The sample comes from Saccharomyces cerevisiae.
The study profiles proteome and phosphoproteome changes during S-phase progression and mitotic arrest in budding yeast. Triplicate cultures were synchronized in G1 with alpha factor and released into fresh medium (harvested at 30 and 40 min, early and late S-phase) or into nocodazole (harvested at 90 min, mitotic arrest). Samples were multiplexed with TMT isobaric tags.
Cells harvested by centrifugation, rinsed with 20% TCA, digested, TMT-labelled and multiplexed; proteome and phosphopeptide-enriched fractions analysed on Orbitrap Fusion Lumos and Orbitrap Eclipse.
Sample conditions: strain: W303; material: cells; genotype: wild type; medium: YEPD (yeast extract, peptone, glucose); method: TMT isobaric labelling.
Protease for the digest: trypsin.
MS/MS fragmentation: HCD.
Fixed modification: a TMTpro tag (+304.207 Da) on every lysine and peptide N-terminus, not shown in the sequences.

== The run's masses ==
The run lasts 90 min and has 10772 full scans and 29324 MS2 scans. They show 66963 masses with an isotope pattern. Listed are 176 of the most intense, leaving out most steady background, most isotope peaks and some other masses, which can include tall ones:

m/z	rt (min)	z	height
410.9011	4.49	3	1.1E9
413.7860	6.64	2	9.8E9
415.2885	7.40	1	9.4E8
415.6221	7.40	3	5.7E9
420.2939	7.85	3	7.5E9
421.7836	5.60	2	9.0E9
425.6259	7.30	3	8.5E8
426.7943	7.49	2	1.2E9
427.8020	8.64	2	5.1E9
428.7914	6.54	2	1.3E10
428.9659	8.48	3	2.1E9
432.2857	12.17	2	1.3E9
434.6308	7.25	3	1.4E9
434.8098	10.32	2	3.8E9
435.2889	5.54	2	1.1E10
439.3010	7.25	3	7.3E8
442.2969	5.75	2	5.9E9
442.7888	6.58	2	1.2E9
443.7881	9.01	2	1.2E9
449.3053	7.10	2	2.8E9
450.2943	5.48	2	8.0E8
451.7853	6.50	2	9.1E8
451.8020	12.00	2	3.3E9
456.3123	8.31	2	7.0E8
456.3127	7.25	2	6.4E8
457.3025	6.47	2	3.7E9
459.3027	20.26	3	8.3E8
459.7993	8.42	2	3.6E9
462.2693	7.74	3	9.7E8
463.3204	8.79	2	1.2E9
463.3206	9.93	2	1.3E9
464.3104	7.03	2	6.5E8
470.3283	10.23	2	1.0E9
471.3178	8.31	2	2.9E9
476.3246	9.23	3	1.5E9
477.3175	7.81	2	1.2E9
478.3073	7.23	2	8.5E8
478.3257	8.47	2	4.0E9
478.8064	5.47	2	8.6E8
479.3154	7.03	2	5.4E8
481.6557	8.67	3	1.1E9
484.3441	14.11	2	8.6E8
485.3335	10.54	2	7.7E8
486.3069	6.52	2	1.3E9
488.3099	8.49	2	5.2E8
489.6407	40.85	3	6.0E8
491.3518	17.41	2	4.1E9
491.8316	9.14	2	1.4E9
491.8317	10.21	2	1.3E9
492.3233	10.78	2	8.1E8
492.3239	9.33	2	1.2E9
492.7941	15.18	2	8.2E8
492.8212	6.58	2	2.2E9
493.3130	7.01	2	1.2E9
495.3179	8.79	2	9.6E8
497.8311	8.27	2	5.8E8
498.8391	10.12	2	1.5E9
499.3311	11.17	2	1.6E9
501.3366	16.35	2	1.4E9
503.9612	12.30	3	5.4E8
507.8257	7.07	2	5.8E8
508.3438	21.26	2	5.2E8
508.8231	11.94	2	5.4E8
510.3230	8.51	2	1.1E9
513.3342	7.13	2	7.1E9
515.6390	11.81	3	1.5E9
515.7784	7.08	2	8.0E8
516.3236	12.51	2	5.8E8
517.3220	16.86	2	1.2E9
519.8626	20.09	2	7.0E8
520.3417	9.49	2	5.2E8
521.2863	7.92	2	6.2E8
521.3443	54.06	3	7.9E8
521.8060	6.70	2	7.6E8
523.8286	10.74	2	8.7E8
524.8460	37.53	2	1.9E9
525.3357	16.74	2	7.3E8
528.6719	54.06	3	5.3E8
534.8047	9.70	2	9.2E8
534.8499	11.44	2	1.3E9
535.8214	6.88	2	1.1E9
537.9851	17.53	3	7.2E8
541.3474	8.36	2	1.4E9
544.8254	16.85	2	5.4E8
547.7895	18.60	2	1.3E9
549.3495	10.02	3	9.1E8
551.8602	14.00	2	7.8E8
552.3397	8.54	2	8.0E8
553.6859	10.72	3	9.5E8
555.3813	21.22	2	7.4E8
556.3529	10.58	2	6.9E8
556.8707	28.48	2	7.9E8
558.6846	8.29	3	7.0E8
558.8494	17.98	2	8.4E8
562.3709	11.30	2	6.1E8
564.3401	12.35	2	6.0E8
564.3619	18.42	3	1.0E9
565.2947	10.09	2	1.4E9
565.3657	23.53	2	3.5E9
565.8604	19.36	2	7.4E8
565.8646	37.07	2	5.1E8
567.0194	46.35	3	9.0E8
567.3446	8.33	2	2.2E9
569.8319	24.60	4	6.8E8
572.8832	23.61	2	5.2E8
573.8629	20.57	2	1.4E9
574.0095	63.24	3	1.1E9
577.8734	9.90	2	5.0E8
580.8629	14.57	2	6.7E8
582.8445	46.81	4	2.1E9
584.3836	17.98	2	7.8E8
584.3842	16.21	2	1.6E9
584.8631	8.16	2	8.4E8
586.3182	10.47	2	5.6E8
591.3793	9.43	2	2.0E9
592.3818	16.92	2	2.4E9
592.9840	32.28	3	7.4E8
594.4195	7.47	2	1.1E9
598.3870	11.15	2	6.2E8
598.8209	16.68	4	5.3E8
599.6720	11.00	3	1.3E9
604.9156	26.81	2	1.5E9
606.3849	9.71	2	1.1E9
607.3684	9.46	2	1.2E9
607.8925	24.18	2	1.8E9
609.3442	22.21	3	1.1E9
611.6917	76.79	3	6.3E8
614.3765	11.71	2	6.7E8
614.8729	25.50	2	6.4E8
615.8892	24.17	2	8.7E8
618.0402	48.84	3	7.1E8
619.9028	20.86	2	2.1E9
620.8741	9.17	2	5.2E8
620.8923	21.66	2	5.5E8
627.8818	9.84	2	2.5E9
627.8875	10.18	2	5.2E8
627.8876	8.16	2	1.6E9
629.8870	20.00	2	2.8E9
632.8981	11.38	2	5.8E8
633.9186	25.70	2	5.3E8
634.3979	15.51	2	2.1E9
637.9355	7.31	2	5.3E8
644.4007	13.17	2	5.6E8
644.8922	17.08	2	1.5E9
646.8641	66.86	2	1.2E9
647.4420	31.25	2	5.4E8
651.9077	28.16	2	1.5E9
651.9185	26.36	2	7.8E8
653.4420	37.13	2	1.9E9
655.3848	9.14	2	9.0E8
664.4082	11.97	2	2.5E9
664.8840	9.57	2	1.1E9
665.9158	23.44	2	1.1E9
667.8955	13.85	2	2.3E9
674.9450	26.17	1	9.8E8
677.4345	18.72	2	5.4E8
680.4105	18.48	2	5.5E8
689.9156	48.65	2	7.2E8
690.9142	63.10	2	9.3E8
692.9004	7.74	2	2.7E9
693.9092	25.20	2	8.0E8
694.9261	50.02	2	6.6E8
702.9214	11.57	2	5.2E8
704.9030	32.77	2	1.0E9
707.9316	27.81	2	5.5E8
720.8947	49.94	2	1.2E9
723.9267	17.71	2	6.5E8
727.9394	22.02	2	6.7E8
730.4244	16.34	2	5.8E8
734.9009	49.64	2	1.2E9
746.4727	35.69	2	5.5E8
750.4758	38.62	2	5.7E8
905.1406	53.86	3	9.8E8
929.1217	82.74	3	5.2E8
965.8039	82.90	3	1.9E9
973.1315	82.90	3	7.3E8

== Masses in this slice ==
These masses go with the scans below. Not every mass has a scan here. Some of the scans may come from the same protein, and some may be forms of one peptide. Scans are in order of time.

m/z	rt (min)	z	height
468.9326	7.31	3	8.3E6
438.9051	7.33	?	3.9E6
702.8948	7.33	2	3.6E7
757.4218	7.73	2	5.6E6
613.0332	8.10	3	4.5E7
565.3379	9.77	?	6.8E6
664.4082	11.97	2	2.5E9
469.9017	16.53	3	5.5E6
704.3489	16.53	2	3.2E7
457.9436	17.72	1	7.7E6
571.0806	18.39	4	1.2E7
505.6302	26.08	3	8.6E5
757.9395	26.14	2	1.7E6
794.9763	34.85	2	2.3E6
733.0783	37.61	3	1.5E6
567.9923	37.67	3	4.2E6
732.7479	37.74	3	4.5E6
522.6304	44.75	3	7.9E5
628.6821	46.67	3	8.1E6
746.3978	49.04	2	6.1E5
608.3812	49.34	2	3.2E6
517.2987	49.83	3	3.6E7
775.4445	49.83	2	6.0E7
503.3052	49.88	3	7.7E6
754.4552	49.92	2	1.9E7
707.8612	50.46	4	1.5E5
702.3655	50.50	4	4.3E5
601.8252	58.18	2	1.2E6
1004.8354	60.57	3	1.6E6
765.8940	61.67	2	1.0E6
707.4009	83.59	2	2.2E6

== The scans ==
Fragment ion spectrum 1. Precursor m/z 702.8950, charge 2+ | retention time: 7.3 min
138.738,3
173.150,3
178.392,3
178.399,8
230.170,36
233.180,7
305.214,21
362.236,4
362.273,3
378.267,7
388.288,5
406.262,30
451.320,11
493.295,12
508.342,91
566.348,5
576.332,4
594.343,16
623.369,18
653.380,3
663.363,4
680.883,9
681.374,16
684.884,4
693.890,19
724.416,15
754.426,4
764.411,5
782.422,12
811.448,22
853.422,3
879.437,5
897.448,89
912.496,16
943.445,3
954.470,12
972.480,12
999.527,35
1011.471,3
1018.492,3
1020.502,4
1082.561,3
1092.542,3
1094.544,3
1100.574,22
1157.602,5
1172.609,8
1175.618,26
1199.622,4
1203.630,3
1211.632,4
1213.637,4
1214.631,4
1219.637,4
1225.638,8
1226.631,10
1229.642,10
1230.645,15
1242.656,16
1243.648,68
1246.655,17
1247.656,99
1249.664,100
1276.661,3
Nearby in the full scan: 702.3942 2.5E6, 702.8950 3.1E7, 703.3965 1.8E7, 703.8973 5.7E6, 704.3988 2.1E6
Explained peaks: 451.320 = y(1) +K | 508.342 = y(2) +G | 623.369 = y(3) +D | 724.416 = y(4) +T | 811.448 = y(5) +S | 912.496 = y(6) +T | 999.527 = y(7) +S | 406.262 = b(1) +T | 493.295 = b(2) +S | 594.343 = b(3) +T | 681.374 = b(4) +S | 782.422 = b(5) +T | 897.448 = b(6) +D | 954.470 = b(7) +G | 576.332 = b(3)-H2O | 663.363 = b(4)-H2O | 764.411 = b(5)-H2O | 879.437 = b(6)-H2O | 378.267 = a(1) | 566.348 = a(3) | 653.380 = a(4) | 754.426 = a(5) | 693.890 = precursor-H2O 2+ | 305.214 = tag ion
Peptide: TSTSTDGK [confident]

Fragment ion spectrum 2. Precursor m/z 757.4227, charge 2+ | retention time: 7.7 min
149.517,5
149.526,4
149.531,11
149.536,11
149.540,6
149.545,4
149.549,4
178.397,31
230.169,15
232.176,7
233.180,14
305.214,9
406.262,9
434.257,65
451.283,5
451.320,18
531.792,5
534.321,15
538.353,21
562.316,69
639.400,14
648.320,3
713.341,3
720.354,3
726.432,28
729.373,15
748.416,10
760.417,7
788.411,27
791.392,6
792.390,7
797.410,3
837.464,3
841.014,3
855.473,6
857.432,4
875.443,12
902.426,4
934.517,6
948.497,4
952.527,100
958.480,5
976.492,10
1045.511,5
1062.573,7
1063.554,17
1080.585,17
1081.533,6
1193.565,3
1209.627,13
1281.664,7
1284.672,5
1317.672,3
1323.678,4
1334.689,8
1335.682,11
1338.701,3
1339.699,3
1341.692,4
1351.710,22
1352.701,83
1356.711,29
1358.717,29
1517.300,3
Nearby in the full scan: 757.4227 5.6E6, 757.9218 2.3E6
Explained peaks: 451.320 = y(1) +K | 538.353 = y(2) +S | 639.400 = y(3) +T | 726.432 = y(4) +S | 855.473 = y(5) +E | 952.527 = y(6) +P | 1080.585 = y(7) +Q | 434.257 = b(1) +E | 562.316 = b(2) +Q | 788.411 = b(4) +PE | 875.443 = b(5) +S | 976.492 = b(6) +T | 837.464 = y(5)-H2O | 934.517 = y(6)-H2O | 1062.573 = y(7)-H2O | 1063.554 = y(7)-NH3 | 531.792 = y(7)-H2O 2+ | 857.432 = b(5)-H2O | 958.480 = b(6)-H2O | 1045.511 = b(7)-H2O | 406.262 = a(1) | 534.321 = a(2) | 760.417 = a(4) | 948.497 = a(6) | 748.416 = precursor-H2O 2+ | 305.214 = tag ion
Peptide: EQPESTSK [confident]

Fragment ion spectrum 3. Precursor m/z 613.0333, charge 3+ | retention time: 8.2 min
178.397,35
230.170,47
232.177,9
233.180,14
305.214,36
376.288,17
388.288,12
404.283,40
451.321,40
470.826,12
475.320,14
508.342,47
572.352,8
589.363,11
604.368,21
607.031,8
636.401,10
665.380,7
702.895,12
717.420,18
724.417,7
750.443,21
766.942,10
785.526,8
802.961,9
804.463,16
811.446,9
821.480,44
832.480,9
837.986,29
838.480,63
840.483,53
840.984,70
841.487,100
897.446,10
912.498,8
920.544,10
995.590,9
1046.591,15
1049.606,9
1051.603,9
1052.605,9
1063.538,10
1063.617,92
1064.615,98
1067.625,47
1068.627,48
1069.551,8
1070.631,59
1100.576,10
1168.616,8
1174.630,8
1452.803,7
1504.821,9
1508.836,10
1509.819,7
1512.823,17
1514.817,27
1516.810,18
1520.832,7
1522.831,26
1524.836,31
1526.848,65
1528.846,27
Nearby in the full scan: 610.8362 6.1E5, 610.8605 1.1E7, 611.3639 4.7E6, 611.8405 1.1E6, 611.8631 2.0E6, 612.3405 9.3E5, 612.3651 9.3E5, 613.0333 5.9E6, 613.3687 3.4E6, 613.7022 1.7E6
Against scan 1, the neutral mass is about 432.30 Da heavier. Shared peaks include that scan's y(1), y(2), y(4), y(5) and y(6).
Explained peaks: 451.321 = y(1) +K | 508.342 = y(2) +G | 724.417 = y(4) +TD | 811.446 = y(5) +S | 912.498 = y(6) +T | 1100.576 = y(8) +TS | 665.380 = b(7) 2+ | 607.031 = precursor-H2O 3+ | 305.214 = tag ion
Peptide: KTSTSTDGK [probable]

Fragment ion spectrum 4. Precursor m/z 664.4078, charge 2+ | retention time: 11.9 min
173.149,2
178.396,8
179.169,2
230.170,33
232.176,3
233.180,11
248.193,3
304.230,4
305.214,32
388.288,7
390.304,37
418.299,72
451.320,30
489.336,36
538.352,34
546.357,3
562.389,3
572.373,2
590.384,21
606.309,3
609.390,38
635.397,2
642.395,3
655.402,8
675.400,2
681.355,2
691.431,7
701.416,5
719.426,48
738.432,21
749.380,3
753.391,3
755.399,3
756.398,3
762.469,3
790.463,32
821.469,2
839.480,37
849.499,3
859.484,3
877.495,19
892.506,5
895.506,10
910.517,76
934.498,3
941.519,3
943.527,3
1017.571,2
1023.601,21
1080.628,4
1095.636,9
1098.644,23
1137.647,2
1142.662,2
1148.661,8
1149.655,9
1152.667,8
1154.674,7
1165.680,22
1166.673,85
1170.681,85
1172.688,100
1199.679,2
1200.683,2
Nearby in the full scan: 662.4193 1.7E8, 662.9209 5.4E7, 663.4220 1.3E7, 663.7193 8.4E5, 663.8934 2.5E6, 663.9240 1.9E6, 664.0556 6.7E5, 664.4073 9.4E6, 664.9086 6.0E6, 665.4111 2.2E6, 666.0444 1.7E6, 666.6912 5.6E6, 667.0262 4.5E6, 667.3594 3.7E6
Explained peaks: 451.320 = y(1) +K | 538.352 = y(2) +S | 609.390 = y(3) +A | 738.432 = y(4) +E | 839.480 = y(5) +T | 910.517 = y(6) +A | 418.299 = b(1) +I | 489.336 = b(2) +A | 590.384 = b(3) +T | 719.426 = b(4) +E | 790.463 = b(5) +A | 877.495 = b(6) +S | 821.469 = y(5)-H2O | 892.506 = y(6)-H2O | 572.373 = b(3)-H2O | 701.416 = b(4)-H2O | 859.484 = b(6)-H2O | 390.304 = a(1) | 562.389 = a(3) | 691.431 = a(4) | 762.469 = a(5) | 849.499 = a(6) | 655.402 = precursor-H2O 2+ | 305.214 = tag ion
Peptide: IATEASK [confident]

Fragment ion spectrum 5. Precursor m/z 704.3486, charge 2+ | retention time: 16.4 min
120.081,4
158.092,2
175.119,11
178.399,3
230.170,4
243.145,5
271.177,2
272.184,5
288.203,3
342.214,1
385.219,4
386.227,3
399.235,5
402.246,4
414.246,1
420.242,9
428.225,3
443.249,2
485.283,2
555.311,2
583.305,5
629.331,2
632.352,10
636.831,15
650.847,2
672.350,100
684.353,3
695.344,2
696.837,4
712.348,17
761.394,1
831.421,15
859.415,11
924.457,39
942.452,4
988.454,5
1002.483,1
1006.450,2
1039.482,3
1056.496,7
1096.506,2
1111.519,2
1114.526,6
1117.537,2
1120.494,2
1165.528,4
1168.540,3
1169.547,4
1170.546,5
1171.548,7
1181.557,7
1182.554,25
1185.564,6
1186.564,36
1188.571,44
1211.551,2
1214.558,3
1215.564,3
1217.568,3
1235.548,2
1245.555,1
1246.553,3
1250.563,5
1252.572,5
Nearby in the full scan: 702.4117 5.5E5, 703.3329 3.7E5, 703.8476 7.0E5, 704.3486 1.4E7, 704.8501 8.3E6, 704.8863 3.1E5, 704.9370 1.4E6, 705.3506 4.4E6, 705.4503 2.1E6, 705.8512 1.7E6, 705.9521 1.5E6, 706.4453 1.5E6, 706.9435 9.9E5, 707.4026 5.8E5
Explained peaks: 175.119 = y(1) +R | 288.203 = y(2) +I | 402.246 = y(3) +N | 988.454 = y(7) | 420.242 = b(1) +D | 583.305 = b(2) +Y | 712.348 = b(3) +E | 859.415 = b(4) +F | 1006.450 = b(5) +M[Oxidation] | 1120.494 = b(6) +N | 158.092 = y(1)-NH3 | 271.177 = y(2)-NH3 | 385.219 = y(3)-NH3 | 485.283 = y(4)-CH4SO | 632.352 = y(5)-CH4SO | 761.394 = y(6)-CH4SO | 924.457 = y(7)-CH4SO | 942.452 = b(5)-CH4SO | 1056.496 = b(6)-CH4SO | 1215.564 = b(7)-H2O | 555.311 = a(2) | 684.353 = a(3) | 831.421 = a(4) | 672.350 = precursor-CH4SO 2+ | 695.344 = precursor-H2O 2+ | 120.081 = Imm-F
Peptide: DYEFM[Oxidation]NIR [confident]

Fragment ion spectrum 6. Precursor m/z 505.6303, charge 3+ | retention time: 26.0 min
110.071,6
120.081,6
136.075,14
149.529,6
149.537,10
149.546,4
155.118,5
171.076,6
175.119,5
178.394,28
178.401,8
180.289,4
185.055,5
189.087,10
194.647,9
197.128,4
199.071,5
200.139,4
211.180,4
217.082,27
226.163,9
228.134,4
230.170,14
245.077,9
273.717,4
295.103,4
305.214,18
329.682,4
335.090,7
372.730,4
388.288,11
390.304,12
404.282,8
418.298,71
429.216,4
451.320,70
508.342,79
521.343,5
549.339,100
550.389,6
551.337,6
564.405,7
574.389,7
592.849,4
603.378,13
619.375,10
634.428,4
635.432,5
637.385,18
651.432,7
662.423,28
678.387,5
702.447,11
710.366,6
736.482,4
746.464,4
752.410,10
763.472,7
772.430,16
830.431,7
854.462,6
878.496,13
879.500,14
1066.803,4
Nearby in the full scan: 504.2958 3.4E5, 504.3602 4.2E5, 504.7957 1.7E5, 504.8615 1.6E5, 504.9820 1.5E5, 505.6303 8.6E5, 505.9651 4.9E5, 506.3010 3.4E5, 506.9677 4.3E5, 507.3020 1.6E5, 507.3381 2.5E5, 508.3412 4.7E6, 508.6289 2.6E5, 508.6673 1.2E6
Explained peaks: 451.320 = y(1) +K | 226.163 = y(1) 2+ | 508.342 = y(2) +G | 637.385 = y(3) +E | 752.410 = y(4) +D | 418.298 = b(1) +I | 549.339 = b(2) +M | 662.423 = b(3) +I | 763.472 = b(4) +T | 878.496 = b(5) +D | 619.375 = y(3)-H2O | 390.304 = a(1) | 521.343 = a(2) | 634.428 = a(3) | 189.087 = internal TD-CO | 199.071 = internal TD-H2O | 217.082 = internal TD | 245.077 = internal DE | 305.214 = tag ion | 879.500 = b(5) 13C
Peptide: IMITDEGK [probable]

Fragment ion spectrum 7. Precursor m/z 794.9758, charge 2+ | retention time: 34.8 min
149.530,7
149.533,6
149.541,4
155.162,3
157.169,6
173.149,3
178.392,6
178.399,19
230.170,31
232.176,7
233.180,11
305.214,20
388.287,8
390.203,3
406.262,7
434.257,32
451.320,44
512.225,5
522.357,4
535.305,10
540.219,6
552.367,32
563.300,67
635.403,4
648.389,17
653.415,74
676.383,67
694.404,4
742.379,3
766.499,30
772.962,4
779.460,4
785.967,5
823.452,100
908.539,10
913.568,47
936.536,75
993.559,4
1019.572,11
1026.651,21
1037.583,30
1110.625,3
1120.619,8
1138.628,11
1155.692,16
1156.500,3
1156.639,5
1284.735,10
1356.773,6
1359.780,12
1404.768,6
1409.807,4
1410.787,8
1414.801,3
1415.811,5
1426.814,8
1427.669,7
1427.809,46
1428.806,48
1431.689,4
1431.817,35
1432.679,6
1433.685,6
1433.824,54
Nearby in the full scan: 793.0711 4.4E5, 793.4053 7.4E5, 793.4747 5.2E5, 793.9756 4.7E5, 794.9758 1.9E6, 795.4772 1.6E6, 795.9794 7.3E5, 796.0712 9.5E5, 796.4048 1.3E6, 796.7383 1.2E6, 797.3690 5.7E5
Explained peaks: 451.320 = y(1) +K | 552.367 = y(2) +T | 653.415 = y(3) +T | 766.499 = y(4) +I | 913.568 = y(5) +F | 1026.651 = y(6) +I | 1155.692 = y(7) +E | 434.257 = b(1) +E | 563.300 = b(2) +E | 676.383 = b(3) +I | 823.452 = b(4) +F | 936.536 = b(5) +I | 1037.583 = b(6) +T | 1138.628 = b(7) +T | 635.403 = y(3)-H2O | 1019.572 = b(6)-H2O | 1120.619 = b(7)-H2O | 406.262 = a(1) | 535.305 = a(2) | 648.389 = a(3) | 908.539 = a(5) | 785.967 = precursor-H2O 2+ | 390.203 = internal EIF | 305.214 = tag ion
Peptide: EEIFITTK [confident]

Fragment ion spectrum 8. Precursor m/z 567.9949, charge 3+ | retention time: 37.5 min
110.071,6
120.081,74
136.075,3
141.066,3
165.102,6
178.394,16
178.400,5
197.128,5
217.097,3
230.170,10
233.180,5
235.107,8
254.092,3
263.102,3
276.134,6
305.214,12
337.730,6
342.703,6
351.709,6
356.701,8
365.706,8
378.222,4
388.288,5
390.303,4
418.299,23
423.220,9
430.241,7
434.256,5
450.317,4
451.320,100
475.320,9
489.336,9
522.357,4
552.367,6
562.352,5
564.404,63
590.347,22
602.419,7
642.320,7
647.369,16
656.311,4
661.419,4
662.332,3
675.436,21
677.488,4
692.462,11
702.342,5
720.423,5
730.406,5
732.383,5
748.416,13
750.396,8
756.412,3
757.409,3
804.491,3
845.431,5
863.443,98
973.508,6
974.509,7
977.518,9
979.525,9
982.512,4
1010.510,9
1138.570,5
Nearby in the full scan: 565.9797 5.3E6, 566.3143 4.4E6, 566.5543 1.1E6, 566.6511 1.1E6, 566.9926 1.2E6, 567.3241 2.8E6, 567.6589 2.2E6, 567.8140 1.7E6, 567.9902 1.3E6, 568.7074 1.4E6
Explained peaks: 451.320 = y(1) +K | 564.404 = y(2) +L | 692.462 = y(3) +Q | 418.299 = b(1) +L | 475.320 = b(2) +G | 590.347 = b(3) +D | 647.369 = b(4) +G | 748.416 = b(5) +T | 863.443 = b(6) +D | 1010.510 = b(7) +F | 1138.570 = b(8) +Q | 675.436 = y(3)-NH3 | 730.406 = b(5)-H2O | 845.431 = b(6)-H2O | 390.303 = a(1) | 562.352 = a(3) | 720.423 = a(5) | 982.512 = a(7) | 235.107 = internal DF-CO | 263.102 = internal DF | 276.134 = internal FQ | 120.081 = Imm-F | 305.214 = tag ion
Peptide: LGDGTDFQLK [confident]

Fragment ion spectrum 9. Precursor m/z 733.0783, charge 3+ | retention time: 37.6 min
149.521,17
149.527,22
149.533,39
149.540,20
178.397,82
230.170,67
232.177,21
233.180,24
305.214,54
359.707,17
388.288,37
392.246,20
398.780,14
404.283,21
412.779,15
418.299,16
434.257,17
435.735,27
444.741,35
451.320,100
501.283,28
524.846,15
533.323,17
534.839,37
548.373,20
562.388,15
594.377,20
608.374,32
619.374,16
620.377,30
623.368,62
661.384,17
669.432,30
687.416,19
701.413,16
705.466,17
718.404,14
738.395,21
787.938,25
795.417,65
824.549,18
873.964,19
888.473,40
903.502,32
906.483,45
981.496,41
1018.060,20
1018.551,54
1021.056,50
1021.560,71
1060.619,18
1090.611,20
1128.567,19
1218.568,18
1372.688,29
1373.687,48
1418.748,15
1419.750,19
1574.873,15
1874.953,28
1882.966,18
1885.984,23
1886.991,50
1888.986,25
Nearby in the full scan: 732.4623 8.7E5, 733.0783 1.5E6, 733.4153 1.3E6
Explained peaks: 451.320 = y(1) +K | 623.368 = y(3) +GD | 738.395 = y(4) +D | 795.417 = y(5) +G | 981.496 = y(6) +W | 1128.567 = y(7) +F | 1372.688 = y(9) +PF | 392.246 = b(1) +S | 824.549 = b(2) +K | 412.779 = b(2) 2+ | 534.839 = b(4) 2+ +PF | 608.374 = b(5) 2+ +F | 701.413 = b(6) 2+ +W | 305.214 = tag ion | 1373.687 = y(9) 13C
Peptide: SKPFFWGDGDK isolated at M+1 [probable]

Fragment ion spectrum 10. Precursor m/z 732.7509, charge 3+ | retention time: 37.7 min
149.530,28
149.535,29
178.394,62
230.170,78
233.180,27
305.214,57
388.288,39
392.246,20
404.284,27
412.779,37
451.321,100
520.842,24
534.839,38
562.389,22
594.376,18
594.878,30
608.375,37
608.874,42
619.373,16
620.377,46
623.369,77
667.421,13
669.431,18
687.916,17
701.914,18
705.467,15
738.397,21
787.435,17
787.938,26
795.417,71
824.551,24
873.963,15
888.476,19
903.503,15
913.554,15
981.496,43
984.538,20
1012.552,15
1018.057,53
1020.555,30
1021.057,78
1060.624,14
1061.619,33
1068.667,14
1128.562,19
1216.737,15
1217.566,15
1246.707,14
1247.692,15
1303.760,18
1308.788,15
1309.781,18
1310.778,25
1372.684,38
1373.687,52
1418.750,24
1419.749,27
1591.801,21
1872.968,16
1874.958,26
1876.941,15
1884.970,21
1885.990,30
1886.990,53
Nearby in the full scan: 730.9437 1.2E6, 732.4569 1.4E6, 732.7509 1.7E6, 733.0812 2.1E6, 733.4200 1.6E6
Explained peaks: 451.321 = y(1) +K | 623.369 = y(3) +GD | 738.397 = y(4) +D | 795.417 = y(5) +G | 981.496 = y(6) +W | 1128.562 = y(7) +F | 1372.684 = y(9) +PF | 392.246 = b(1) +S | 824.551 = b(2) +K | 412.779 = b(2) 2+ | 1068.667 = b(4) +PF | 534.839 = b(4) 2+ | 608.375 = b(5) 2+ +F | 787.435 = b(8) 2+ +WGD | 305.214 = tag ion | 608.874 = b(5) 2+ 13C | 787.938 = b(8) 2+ 13C | 1373.687 = y(9) 13C
Peptide: SKPFFWGDGDK [confident]

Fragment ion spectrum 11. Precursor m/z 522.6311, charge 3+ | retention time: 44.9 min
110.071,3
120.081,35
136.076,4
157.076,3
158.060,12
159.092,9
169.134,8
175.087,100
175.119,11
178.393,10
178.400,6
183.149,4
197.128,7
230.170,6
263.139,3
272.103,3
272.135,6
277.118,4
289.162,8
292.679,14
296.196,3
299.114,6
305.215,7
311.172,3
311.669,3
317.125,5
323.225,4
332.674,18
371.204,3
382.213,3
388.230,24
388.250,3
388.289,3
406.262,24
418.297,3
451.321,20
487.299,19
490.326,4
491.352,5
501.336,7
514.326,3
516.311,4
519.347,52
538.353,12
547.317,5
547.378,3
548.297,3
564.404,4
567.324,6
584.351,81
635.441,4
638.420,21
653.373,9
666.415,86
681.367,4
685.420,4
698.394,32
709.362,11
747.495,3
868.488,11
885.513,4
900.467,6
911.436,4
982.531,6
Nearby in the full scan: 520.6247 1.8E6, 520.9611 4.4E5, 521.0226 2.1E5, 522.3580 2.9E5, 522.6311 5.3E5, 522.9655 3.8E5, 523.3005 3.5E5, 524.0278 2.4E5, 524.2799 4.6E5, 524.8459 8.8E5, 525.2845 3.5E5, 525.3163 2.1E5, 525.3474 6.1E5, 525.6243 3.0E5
Explained peaks: 175.119 = y(1) +R | 289.162 = y(2) +N | 388.230 = y(3) +V | 487.299 = y(4) +V | 584.351 = y(5) +P | 292.679 = y(5) 2+ | 698.394 = y(6) +N | 900.467 = y(7) +W[Oxidation] | 406.262 = b(1) +T | 519.347 = b(2) +L | 666.415 = b(3) +F | 868.488 = b(4) +W[Oxidation] | 982.531 = b(5) +N | 272.135 = y(2)-NH3 | 371.204 = y(3)-NH3 | 567.324 = y(5)-NH3 | 681.367 = y(6)-NH3 | 501.336 = b(2)-H2O | 491.352 = a(2) | 638.420 = a(3) | 169.134 = internal PV-CO | 197.128 = internal PV | 296.196 = internal PVV | 311.172 = internal NPV | 317.125 = internal W[Oxidation]N | 120.081 = Imm-F | 159.092 = Imm-W | 305.215 = tag ion
Peptide: TLFW[Oxidation]NPVVNR [probable]

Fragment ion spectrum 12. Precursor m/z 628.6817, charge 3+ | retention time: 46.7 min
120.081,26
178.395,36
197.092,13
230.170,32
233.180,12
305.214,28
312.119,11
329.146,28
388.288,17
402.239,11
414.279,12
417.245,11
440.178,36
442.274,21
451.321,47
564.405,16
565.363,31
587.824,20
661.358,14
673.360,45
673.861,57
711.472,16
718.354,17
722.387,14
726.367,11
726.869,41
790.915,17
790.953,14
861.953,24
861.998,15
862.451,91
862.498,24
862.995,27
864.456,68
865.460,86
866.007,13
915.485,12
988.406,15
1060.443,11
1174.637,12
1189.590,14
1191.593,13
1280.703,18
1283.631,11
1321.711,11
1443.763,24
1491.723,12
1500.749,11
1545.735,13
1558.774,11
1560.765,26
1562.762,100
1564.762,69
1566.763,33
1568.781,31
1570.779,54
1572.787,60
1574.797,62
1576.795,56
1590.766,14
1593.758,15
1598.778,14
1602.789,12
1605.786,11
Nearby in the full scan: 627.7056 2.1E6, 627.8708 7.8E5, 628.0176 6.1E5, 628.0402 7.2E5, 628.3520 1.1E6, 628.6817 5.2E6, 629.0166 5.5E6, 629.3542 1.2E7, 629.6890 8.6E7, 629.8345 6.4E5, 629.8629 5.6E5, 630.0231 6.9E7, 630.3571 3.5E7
Explained peaks: none
Peptide: not identified

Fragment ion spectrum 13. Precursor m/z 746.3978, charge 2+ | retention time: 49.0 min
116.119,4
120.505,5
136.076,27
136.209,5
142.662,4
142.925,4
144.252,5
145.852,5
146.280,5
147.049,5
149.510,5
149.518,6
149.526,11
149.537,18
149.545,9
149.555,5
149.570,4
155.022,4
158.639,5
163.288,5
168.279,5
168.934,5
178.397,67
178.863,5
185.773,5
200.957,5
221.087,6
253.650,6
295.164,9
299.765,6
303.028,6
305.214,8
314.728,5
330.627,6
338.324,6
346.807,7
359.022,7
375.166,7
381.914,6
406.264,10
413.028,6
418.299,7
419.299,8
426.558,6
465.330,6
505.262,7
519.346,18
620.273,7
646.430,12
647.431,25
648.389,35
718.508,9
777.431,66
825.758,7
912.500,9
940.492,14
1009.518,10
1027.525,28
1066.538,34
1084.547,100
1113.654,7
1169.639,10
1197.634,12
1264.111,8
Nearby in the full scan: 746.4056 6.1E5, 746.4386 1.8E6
Explained peaks: 295.164 = y(2) +IY | 406.264 = b(1) +T | 519.346 = b(2) +L | 648.389 = b(3) +E | 777.431 = b(4) +E | 940.492 = b(5) +Y | 1027.525 = b(6) +S | 1084.547 = b(7) +G | 1197.634 = b(8) +I | 1009.518 = b(6)-H2O | 1066.538 = b(7)-H2O | 912.500 = a(5) | 1169.639 = a(8) | 136.076 = Imm-Y | 305.214 = tag ion
Peptide: TLEEYSGIIY [confident]

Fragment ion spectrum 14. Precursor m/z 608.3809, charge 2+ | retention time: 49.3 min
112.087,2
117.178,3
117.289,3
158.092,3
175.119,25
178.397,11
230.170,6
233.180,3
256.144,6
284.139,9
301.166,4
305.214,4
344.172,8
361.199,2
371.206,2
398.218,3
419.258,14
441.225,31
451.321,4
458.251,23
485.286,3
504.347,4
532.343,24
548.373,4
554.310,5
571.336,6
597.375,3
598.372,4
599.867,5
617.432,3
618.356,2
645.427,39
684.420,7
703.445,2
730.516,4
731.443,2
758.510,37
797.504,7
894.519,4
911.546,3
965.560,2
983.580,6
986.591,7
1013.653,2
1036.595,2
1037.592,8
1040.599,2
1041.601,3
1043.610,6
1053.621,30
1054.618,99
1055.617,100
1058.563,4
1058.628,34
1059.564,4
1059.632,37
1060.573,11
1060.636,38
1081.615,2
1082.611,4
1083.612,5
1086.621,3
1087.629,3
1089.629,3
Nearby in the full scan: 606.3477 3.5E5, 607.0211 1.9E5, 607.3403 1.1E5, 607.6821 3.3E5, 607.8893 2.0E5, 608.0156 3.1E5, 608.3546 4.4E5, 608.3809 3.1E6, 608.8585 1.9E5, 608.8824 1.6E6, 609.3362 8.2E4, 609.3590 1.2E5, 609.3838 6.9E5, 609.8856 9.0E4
Explained peaks: 175.119 = y(1) +R | 361.199 = y(2) +W | 458.251 = y(3) +P | 571.336 = y(4) +L | 684.420 = y(5) +L | 797.504 = y(6) +I | 419.258 = b(1) +N | 532.343 = b(2) +I | 645.427 = b(3) +L | 758.510 = b(4) +L | 158.092 = y(1)-NH3 | 344.172 = y(2)-NH3 | 441.225 = y(3)-NH3 | 554.310 = y(4)-NH3 | 504.347 = a(2) | 617.432 = a(3) | 730.516 = a(4) | 599.867 = precursor-NH3 2+ | 112.087 = Imm-R-NH3 | 305.214 = tag ion
Peptide: NILLPWR [confident]

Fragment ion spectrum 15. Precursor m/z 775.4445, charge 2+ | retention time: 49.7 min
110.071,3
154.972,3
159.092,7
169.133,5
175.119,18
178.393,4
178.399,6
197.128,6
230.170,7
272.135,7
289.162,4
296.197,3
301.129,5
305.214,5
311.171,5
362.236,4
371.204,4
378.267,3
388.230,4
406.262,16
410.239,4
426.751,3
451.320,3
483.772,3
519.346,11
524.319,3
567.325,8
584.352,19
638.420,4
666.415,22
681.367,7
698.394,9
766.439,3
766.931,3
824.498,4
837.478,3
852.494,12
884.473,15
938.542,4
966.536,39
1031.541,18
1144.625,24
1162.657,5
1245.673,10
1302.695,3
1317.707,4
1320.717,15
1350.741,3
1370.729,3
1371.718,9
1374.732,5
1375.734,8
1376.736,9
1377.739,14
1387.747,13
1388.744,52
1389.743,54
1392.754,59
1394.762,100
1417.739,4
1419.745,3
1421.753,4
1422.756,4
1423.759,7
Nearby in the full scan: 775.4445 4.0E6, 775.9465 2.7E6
Against scan 11, the neutral mass is about 16.00 Da lighter. Recurring here: scan 11's b(1), b(2), b(3), y(1), y(2), y(3), y(5) and y(6). Moved by the same mass: that scan's b(4) to 852.494, b(5) to 966.536, y(7) to 884.473.
Explained peaks: 175.119 = y(1) +R | 289.162 = y(2) +N | 388.230 = y(3) +V | 584.352 = y(5) +PV | 698.394 = y(6) +N | 884.473 = y(7) +W | 1031.541 = y(8) +F | 1144.625 = y(9) +L | 406.262 = b(1) +T | 519.346 = b(2) +L | 666.415 = b(3) +F | 852.494 = b(4) +W | 966.536 = b(5) +N | 1162.657 = b(7) +PV | 272.135 = y(2)-NH3 | 371.204 = y(3)-NH3 | 567.325 = y(5)-NH3 | 681.367 = y(6)-NH3 | 378.267 = a(1) | 638.420 = a(3) | 824.498 = a(4) | 938.542 = a(5) | 766.439 = precursor-H2O 2+ | 766.931 = precursor-NH3 2+ | 296.197 = internal PVV | 311.171 = internal NPV | 410.239 = internal NPVV | 159.092 = Imm-W | 305.214 = tag ion
Peptide: TLFWNPVVNR [confident]

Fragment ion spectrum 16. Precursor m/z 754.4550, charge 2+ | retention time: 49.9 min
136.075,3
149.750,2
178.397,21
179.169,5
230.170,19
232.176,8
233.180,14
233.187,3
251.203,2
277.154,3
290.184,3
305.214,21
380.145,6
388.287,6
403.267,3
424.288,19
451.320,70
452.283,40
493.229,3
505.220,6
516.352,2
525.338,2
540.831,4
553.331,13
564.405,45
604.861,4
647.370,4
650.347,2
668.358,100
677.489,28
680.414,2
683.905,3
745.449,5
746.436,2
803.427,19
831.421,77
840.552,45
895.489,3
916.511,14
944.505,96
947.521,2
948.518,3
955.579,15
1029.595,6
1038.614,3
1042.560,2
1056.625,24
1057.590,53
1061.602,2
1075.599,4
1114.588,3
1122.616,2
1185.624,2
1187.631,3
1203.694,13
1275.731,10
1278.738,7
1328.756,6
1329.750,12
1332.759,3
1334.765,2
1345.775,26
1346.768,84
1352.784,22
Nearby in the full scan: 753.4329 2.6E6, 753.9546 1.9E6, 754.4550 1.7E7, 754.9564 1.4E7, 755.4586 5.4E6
Explained peaks: 451.320 = y(1) +K | 564.405 = y(2) +L | 677.489 = y(3) +L | 840.552 = y(4) +Y | 955.579 = y(5) +D | 1056.625 = y(6) +T | 452.283 = b(1) +F | 553.331 = b(2) +T | 668.358 = b(3) +D | 831.421 = b(4) +Y | 944.505 = b(5) +L | 1057.590 = b(6) +L | 1038.614 = y(6)-H2O | 650.347 = b(3)-H2O | 424.288 = a(1) | 525.338 = a(2) | 803.427 = a(4) | 916.511 = a(5) | 1029.595 = a(6) | 745.449 = precursor-H2O 2+ | 277.154 = internal YL | 380.145 = internal TDY | 493.229 = internal TDYL | 136.075 = Imm-Y | 305.214 = tag ion
Peptide: FTDYLLK [confident]

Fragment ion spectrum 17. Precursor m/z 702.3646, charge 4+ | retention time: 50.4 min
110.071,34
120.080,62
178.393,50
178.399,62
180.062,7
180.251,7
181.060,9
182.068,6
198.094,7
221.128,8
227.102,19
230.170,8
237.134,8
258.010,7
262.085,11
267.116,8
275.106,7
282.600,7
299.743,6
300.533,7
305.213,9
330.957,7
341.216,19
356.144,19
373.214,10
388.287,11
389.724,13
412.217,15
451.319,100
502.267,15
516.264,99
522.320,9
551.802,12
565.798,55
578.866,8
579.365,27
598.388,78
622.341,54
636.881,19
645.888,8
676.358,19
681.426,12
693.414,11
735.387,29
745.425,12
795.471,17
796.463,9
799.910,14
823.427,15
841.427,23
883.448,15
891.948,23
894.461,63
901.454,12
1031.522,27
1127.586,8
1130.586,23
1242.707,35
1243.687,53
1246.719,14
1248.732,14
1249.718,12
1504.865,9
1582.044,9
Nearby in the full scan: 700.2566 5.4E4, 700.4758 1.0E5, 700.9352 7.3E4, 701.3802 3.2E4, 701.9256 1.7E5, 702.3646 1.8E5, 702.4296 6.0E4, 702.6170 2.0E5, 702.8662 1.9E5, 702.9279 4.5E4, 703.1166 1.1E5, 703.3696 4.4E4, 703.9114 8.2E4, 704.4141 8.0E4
Explained peaks: 451.319 = y(1) +K | 598.388 = y(2) +F | 745.425 = y(3) +M[Oxidation] | 373.214 = y(3) 2+ | 676.358 = b(3) +QEN | 823.427 = b(4) +F | 894.461 = b(5) +A | 1031.522 = b(6) +H | 516.264 = b(6) 2+ | 1130.586 = b(7) +V | 565.798 = b(7) 2+ | 622.341 = b(8) 2+ +L | 735.387 = b(10) 2+ +PE | 799.910 = b(11) 2+ +E | 681.426 = y(3)-CH4SO | 341.216 = y(3)-CH4SO 2+ | 795.471 = y(4)-CH4SO | 841.427 = b(12)-H2O 2+ | 891.948 = b(13)-H2O 2+ | 227.102 = internal PE | 237.134 = internal HV | 262.085 = internal NM[Oxidation] | 356.144 = internal PEE | 110.071 = Imm-H | 120.080 = Imm-F | 305.213 = tag ion
Peptide: QENFAHVLPEETTFNM[Oxidation]FK [confident]

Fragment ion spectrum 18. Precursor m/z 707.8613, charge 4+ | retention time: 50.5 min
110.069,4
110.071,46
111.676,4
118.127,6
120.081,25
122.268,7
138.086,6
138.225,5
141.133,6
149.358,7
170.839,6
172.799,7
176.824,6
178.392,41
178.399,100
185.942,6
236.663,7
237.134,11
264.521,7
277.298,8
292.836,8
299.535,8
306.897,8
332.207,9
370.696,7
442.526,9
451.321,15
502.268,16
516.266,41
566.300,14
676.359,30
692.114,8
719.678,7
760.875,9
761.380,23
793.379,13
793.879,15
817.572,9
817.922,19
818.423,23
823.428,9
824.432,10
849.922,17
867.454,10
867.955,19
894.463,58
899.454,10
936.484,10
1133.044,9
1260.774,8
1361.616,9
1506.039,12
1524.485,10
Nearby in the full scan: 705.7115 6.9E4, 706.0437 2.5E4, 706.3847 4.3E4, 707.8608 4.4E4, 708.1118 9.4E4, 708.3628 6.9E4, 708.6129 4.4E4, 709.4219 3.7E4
Explained peaks: 451.321 = y(1) +K | 793.379 = y(10) 2+ | 849.922 = y(11) 2+ +L | 899.454 = y(12) 2+ +V | 676.359 = b(3) +QEN | 823.428 = b(4) +F | 894.463 = b(5) +A | 516.266 = b(6) 2+ +H | 761.380 = y(10)-CH4SO 2+ | 817.922 = y(11)-CH4SO 2+ | 867.454 = y(12)-CH4SO 2+ | 110.071 = Imm-H | 120.081 = Imm-F | 793.879 = y(10) 2+ 13C | 818.423 = y(11)-CH4SO 2+ 13C | 867.955 = y(12)-CH4SO 2+ 13C
Peptide: QENFAHVLPEETTFNM[Oxidation]FK with a sodium ion in place of a proton (+21.982 Da); the site is not settled [possible]

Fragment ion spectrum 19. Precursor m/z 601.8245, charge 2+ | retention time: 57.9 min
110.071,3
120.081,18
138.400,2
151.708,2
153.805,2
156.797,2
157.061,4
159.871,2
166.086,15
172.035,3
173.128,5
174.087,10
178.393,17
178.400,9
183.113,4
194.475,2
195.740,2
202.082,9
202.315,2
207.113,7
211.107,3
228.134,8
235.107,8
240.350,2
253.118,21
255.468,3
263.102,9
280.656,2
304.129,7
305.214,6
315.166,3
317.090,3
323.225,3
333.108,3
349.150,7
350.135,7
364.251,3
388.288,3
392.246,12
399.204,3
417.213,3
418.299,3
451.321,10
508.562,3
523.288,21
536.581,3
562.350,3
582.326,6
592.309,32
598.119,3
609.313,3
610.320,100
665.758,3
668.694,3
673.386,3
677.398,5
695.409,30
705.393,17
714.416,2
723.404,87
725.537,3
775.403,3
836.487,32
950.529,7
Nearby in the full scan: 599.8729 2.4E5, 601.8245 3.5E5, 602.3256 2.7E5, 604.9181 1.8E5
Explained peaks: 166.086 = y(1) +F | 253.118 = y(2) +S | 392.246 = b(1) +S | 523.288 = b(2) +M | 610.320 = b(3) +S | 723.404 = b(4) +I | 836.487 = b(5) +L | 950.529 = b(6) +N | 235.107 = y(2)-H2O | 349.150 = y(3)-H2O | 350.135 = y(3)-NH3 | 592.309 = b(3)-H2O | 705.393 = b(4)-H2O | 364.251 = a(1) | 582.326 = a(3) | 695.409 = a(4) | 174.087 = internal NS-CO | 202.082 = internal NS | 228.134 = internal LN | 315.166 = internal LNS | 120.081 = Imm-F | 305.214 = tag ion
Peptide: SMSILNSF [confident]

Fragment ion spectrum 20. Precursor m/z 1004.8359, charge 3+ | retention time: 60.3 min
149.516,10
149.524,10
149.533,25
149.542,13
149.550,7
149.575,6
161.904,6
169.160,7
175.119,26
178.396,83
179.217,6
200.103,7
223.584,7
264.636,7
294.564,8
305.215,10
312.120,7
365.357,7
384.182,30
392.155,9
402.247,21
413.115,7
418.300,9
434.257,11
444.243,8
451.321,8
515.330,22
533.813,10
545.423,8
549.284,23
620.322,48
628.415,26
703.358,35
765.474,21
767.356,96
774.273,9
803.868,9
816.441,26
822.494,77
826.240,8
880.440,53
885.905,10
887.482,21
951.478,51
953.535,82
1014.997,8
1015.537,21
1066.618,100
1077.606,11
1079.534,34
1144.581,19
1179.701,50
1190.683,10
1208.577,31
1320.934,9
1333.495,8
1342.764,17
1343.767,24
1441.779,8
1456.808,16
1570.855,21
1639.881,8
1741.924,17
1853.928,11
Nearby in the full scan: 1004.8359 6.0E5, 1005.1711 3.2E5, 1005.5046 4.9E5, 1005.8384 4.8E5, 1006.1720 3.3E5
Explained peaks: 175.119 = y(1) +R | 402.247 = y(3) +QV | 515.330 = y(4) +L | 628.415 = y(5) +L | 765.474 = y(6) +H | 822.494 = y(7) +G | 953.535 = y(8) +M | 1066.618 = y(9) +L | 533.813 = y(9) 2+ | 1179.701 = y(10) +L | 1342.764 = y(11) +Y | 1456.808 = y(12) +N | 1570.855 = y(13) +N | 434.257 = b(1) +E | 549.284 = b(2) +D | 620.322 = b(3) +A | 767.356 = b(4) +M[Oxidation] | 880.440 = b(5) +I | 951.478 = b(6) +A | 1079.534 = b(7) +Q | 1208.577 = b(8) +E | 703.358 = b(4)-CH4SO | 816.441 = b(5)-CH4SO | 887.482 = b(6)-CH4SO | 1015.537 = b(7)-CH4SO | 1144.581 = b(8)-CH4SO | 200.103 = internal AQ | 392.155 = internal NNY | 305.215 = tag ion | 1343.767 = y(11) 13C
Peptide: EDAM[Oxidation]IAQESM[Oxidation]NNYLLMGHLLQVR [confident]

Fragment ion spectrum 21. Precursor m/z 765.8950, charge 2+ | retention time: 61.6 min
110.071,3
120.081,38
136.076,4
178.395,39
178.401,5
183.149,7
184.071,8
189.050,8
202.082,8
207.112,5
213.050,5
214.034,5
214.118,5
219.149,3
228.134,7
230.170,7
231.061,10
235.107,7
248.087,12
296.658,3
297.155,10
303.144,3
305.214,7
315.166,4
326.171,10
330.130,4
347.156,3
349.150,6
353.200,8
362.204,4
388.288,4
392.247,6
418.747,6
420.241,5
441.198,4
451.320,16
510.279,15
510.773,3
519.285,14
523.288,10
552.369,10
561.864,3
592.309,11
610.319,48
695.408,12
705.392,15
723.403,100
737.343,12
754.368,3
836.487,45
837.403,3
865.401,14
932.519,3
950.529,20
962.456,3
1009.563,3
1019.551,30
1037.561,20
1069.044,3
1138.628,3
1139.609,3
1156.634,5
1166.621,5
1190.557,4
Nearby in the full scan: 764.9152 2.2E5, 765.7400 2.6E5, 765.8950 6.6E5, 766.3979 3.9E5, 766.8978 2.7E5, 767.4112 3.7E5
Against scan 19, the neutral mass is about 328.14 Da heavier. Recurring here: that scan's b(1), b(2), b(3), b(4), b(5) and b(6).
Explained peaks: 248.087 = y(2) +ND | 347.156 = y(3) +V | 392.247 = b(1) +S | 523.288 = b(2) +M | 610.319 = b(3) +S | 723.403 = b(4) +I | 836.487 = b(5) +L | 950.529 = b(6) +N | 1037.561 = b(7) +S | 231.061 = y(2)-NH3 | 330.130 = y(3)-NH3 | 592.309 = b(3)-H2O | 705.392 = b(4)-H2O | 932.519 = b(6)-H2O | 1019.551 = b(7)-H2O | 1166.621 = b(8)-H2O | 695.408 = a(4) | 1009.563 = a(7) | 184.071 = internal NS-H2O | 202.082 = internal NS | 207.112 = internal SF-CO | 214.118 = internal VN | 228.134 = internal LN | 235.107 = internal SF | 297.155 = internal LNS-H2O | 315.166 = internal LNS | 349.150 = internal NSF | 120.081 = Imm-F | 305.214 = tag ion
Peptide: SMSILNSFVND [confident]

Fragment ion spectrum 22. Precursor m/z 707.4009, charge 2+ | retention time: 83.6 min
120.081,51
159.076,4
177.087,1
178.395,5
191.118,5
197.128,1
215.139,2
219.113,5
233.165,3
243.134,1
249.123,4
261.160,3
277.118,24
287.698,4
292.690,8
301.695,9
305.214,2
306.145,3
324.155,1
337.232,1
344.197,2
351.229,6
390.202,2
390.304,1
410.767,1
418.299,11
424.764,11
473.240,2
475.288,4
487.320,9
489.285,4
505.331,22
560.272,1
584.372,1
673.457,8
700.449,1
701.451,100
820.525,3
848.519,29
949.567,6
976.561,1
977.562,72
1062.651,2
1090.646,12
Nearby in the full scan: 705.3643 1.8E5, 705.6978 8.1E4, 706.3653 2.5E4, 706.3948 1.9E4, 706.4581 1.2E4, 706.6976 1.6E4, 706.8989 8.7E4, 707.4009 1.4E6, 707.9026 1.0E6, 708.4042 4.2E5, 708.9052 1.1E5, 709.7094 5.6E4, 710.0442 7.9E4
Explained peaks: 177.087 = y(2) +AS | 324.155 = y(3) +F | 418.299 = b(1) +L | 505.331 = b(2) +S | 701.451 = b(4) +PV | 848.519 = b(5) +F | 977.562 = b(6) +E | 1090.646 = b(7) +L | 159.076 = y(2)-H2O | 306.145 = y(3)-H2O | 487.320 = b(2)-H2O | 584.372 = b(3)-H2O | 390.304 = a(1) | 673.457 = a(4) | 820.525 = a(5) | 949.567 = a(6) | 1062.651 = a(7) | 191.118 = internal FA-CO | 197.128 = internal PV | 215.139 = internal EL-CO | 219.113 = internal FA | 233.165 = internal LF-CO | 243.134 = internal EL | 249.123 = internal FE-CO | 261.160 = internal LF | 277.118 = internal FE | 344.197 = internal PVF | 390.202 = internal FEL | 473.240 = internal PVFE | 120.081 = Imm-F | 305.214 = tag ion
Peptide: LSPVFELFAS [confident]

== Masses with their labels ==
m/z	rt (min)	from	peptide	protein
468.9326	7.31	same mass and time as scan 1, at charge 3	TSTSTDGK	HTB1
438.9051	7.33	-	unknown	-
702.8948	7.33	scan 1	TSTSTDGK	HTB1
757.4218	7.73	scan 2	EQPESTSK	HBT1
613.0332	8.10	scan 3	KTSTSTDGK	HTB1
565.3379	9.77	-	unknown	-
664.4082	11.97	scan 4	IATEASK	HTB1 (or a close relative)
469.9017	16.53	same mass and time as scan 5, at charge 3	DYEFM[Oxidation]NIR	COX13
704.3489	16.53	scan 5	DYEFM[Oxidation]NIR	COX13
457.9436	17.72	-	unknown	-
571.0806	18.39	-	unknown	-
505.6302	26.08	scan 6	IMITDEGK	MPE1
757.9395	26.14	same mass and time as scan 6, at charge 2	IMITDEGK	MPE1
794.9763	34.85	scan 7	EEIFITTK	YPR1
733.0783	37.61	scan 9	SKPFFWGDGDK isolated at M+1	COX13
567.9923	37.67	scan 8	LGDGTDFQLK	MPE1
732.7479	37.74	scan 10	SKPFFWGDGDK	COX13
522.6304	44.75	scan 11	TLFW[Oxidation]NPVVNR	COX13
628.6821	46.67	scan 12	unknown	-
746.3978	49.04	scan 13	TLEEYSGIIY	NOP15
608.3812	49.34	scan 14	NILLPWR	HBT1
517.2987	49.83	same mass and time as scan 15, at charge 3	TLFWNPVVNR	COX13
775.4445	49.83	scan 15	TLFWNPVVNR	COX13
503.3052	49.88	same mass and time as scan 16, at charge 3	FTDYLLK	ROT2
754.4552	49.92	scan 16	FTDYLLK	ROT2
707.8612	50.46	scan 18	QENFAHVLPEETTFNM[Oxidation]FK with a sodium ion in place of a proton (+21.982 Da) (unlocalised) (only a guess)	ROT2, if the peptide is right
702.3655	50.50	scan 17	QENFAHVLPEETTFNM[Oxidation]FK	ROT2
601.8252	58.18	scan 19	SMSILNSF	HTB1 (or a close relative)
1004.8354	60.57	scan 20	EDAM[Oxidation]IAQESM[Oxidation]NNYLLMGHLLQVR	NOP15
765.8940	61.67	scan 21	SMSILNSFVND	HTB1 (or a close relative)
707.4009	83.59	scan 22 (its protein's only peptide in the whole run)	LSPVFELFAS	YLR413W (rests on one peptide)

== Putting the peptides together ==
- Scans 1, 3, 4, 19 and 21: 5 peptides of Histone H2B.1 (HTB1, P02293). These scans cover residues 23-31, 62-72 and 77-83 of its 131 residues. 3 of the peptides could also come from a close relative.
- Scans 2 and 14: 2 peptides of Protein HBT1 (HBT1, Q07653). These scans cover residues 55-62 and 70-76 of its 1046 residues.
- Scans 5, 9, 10, 11 and 15: 3 peptides of Cytochrome c oxidase subunit 13, mitochondrial (COX13, P32799). These scans cover residues 95-123 of its 129 residues.
- Scans 6 and 8: 2 peptides of Protein MPE1 (MPE1, P35728). These scans cover residues 40-49 and 239-246 of its 441 residues.
- Scans 13 and 20: 2 peptides of Ribosome biogenesis protein 15 (NOP15, P53927). These scans cover residues 85-94 and 143-165 of its 220 residues.
- Scans 16 and 17: 2 peptides of Glucosidase 2 subunit alpha (ROT2, P38138). These scans cover residues 21-27 and 224-241 of its 954 residues. Scan 18 may belong here too.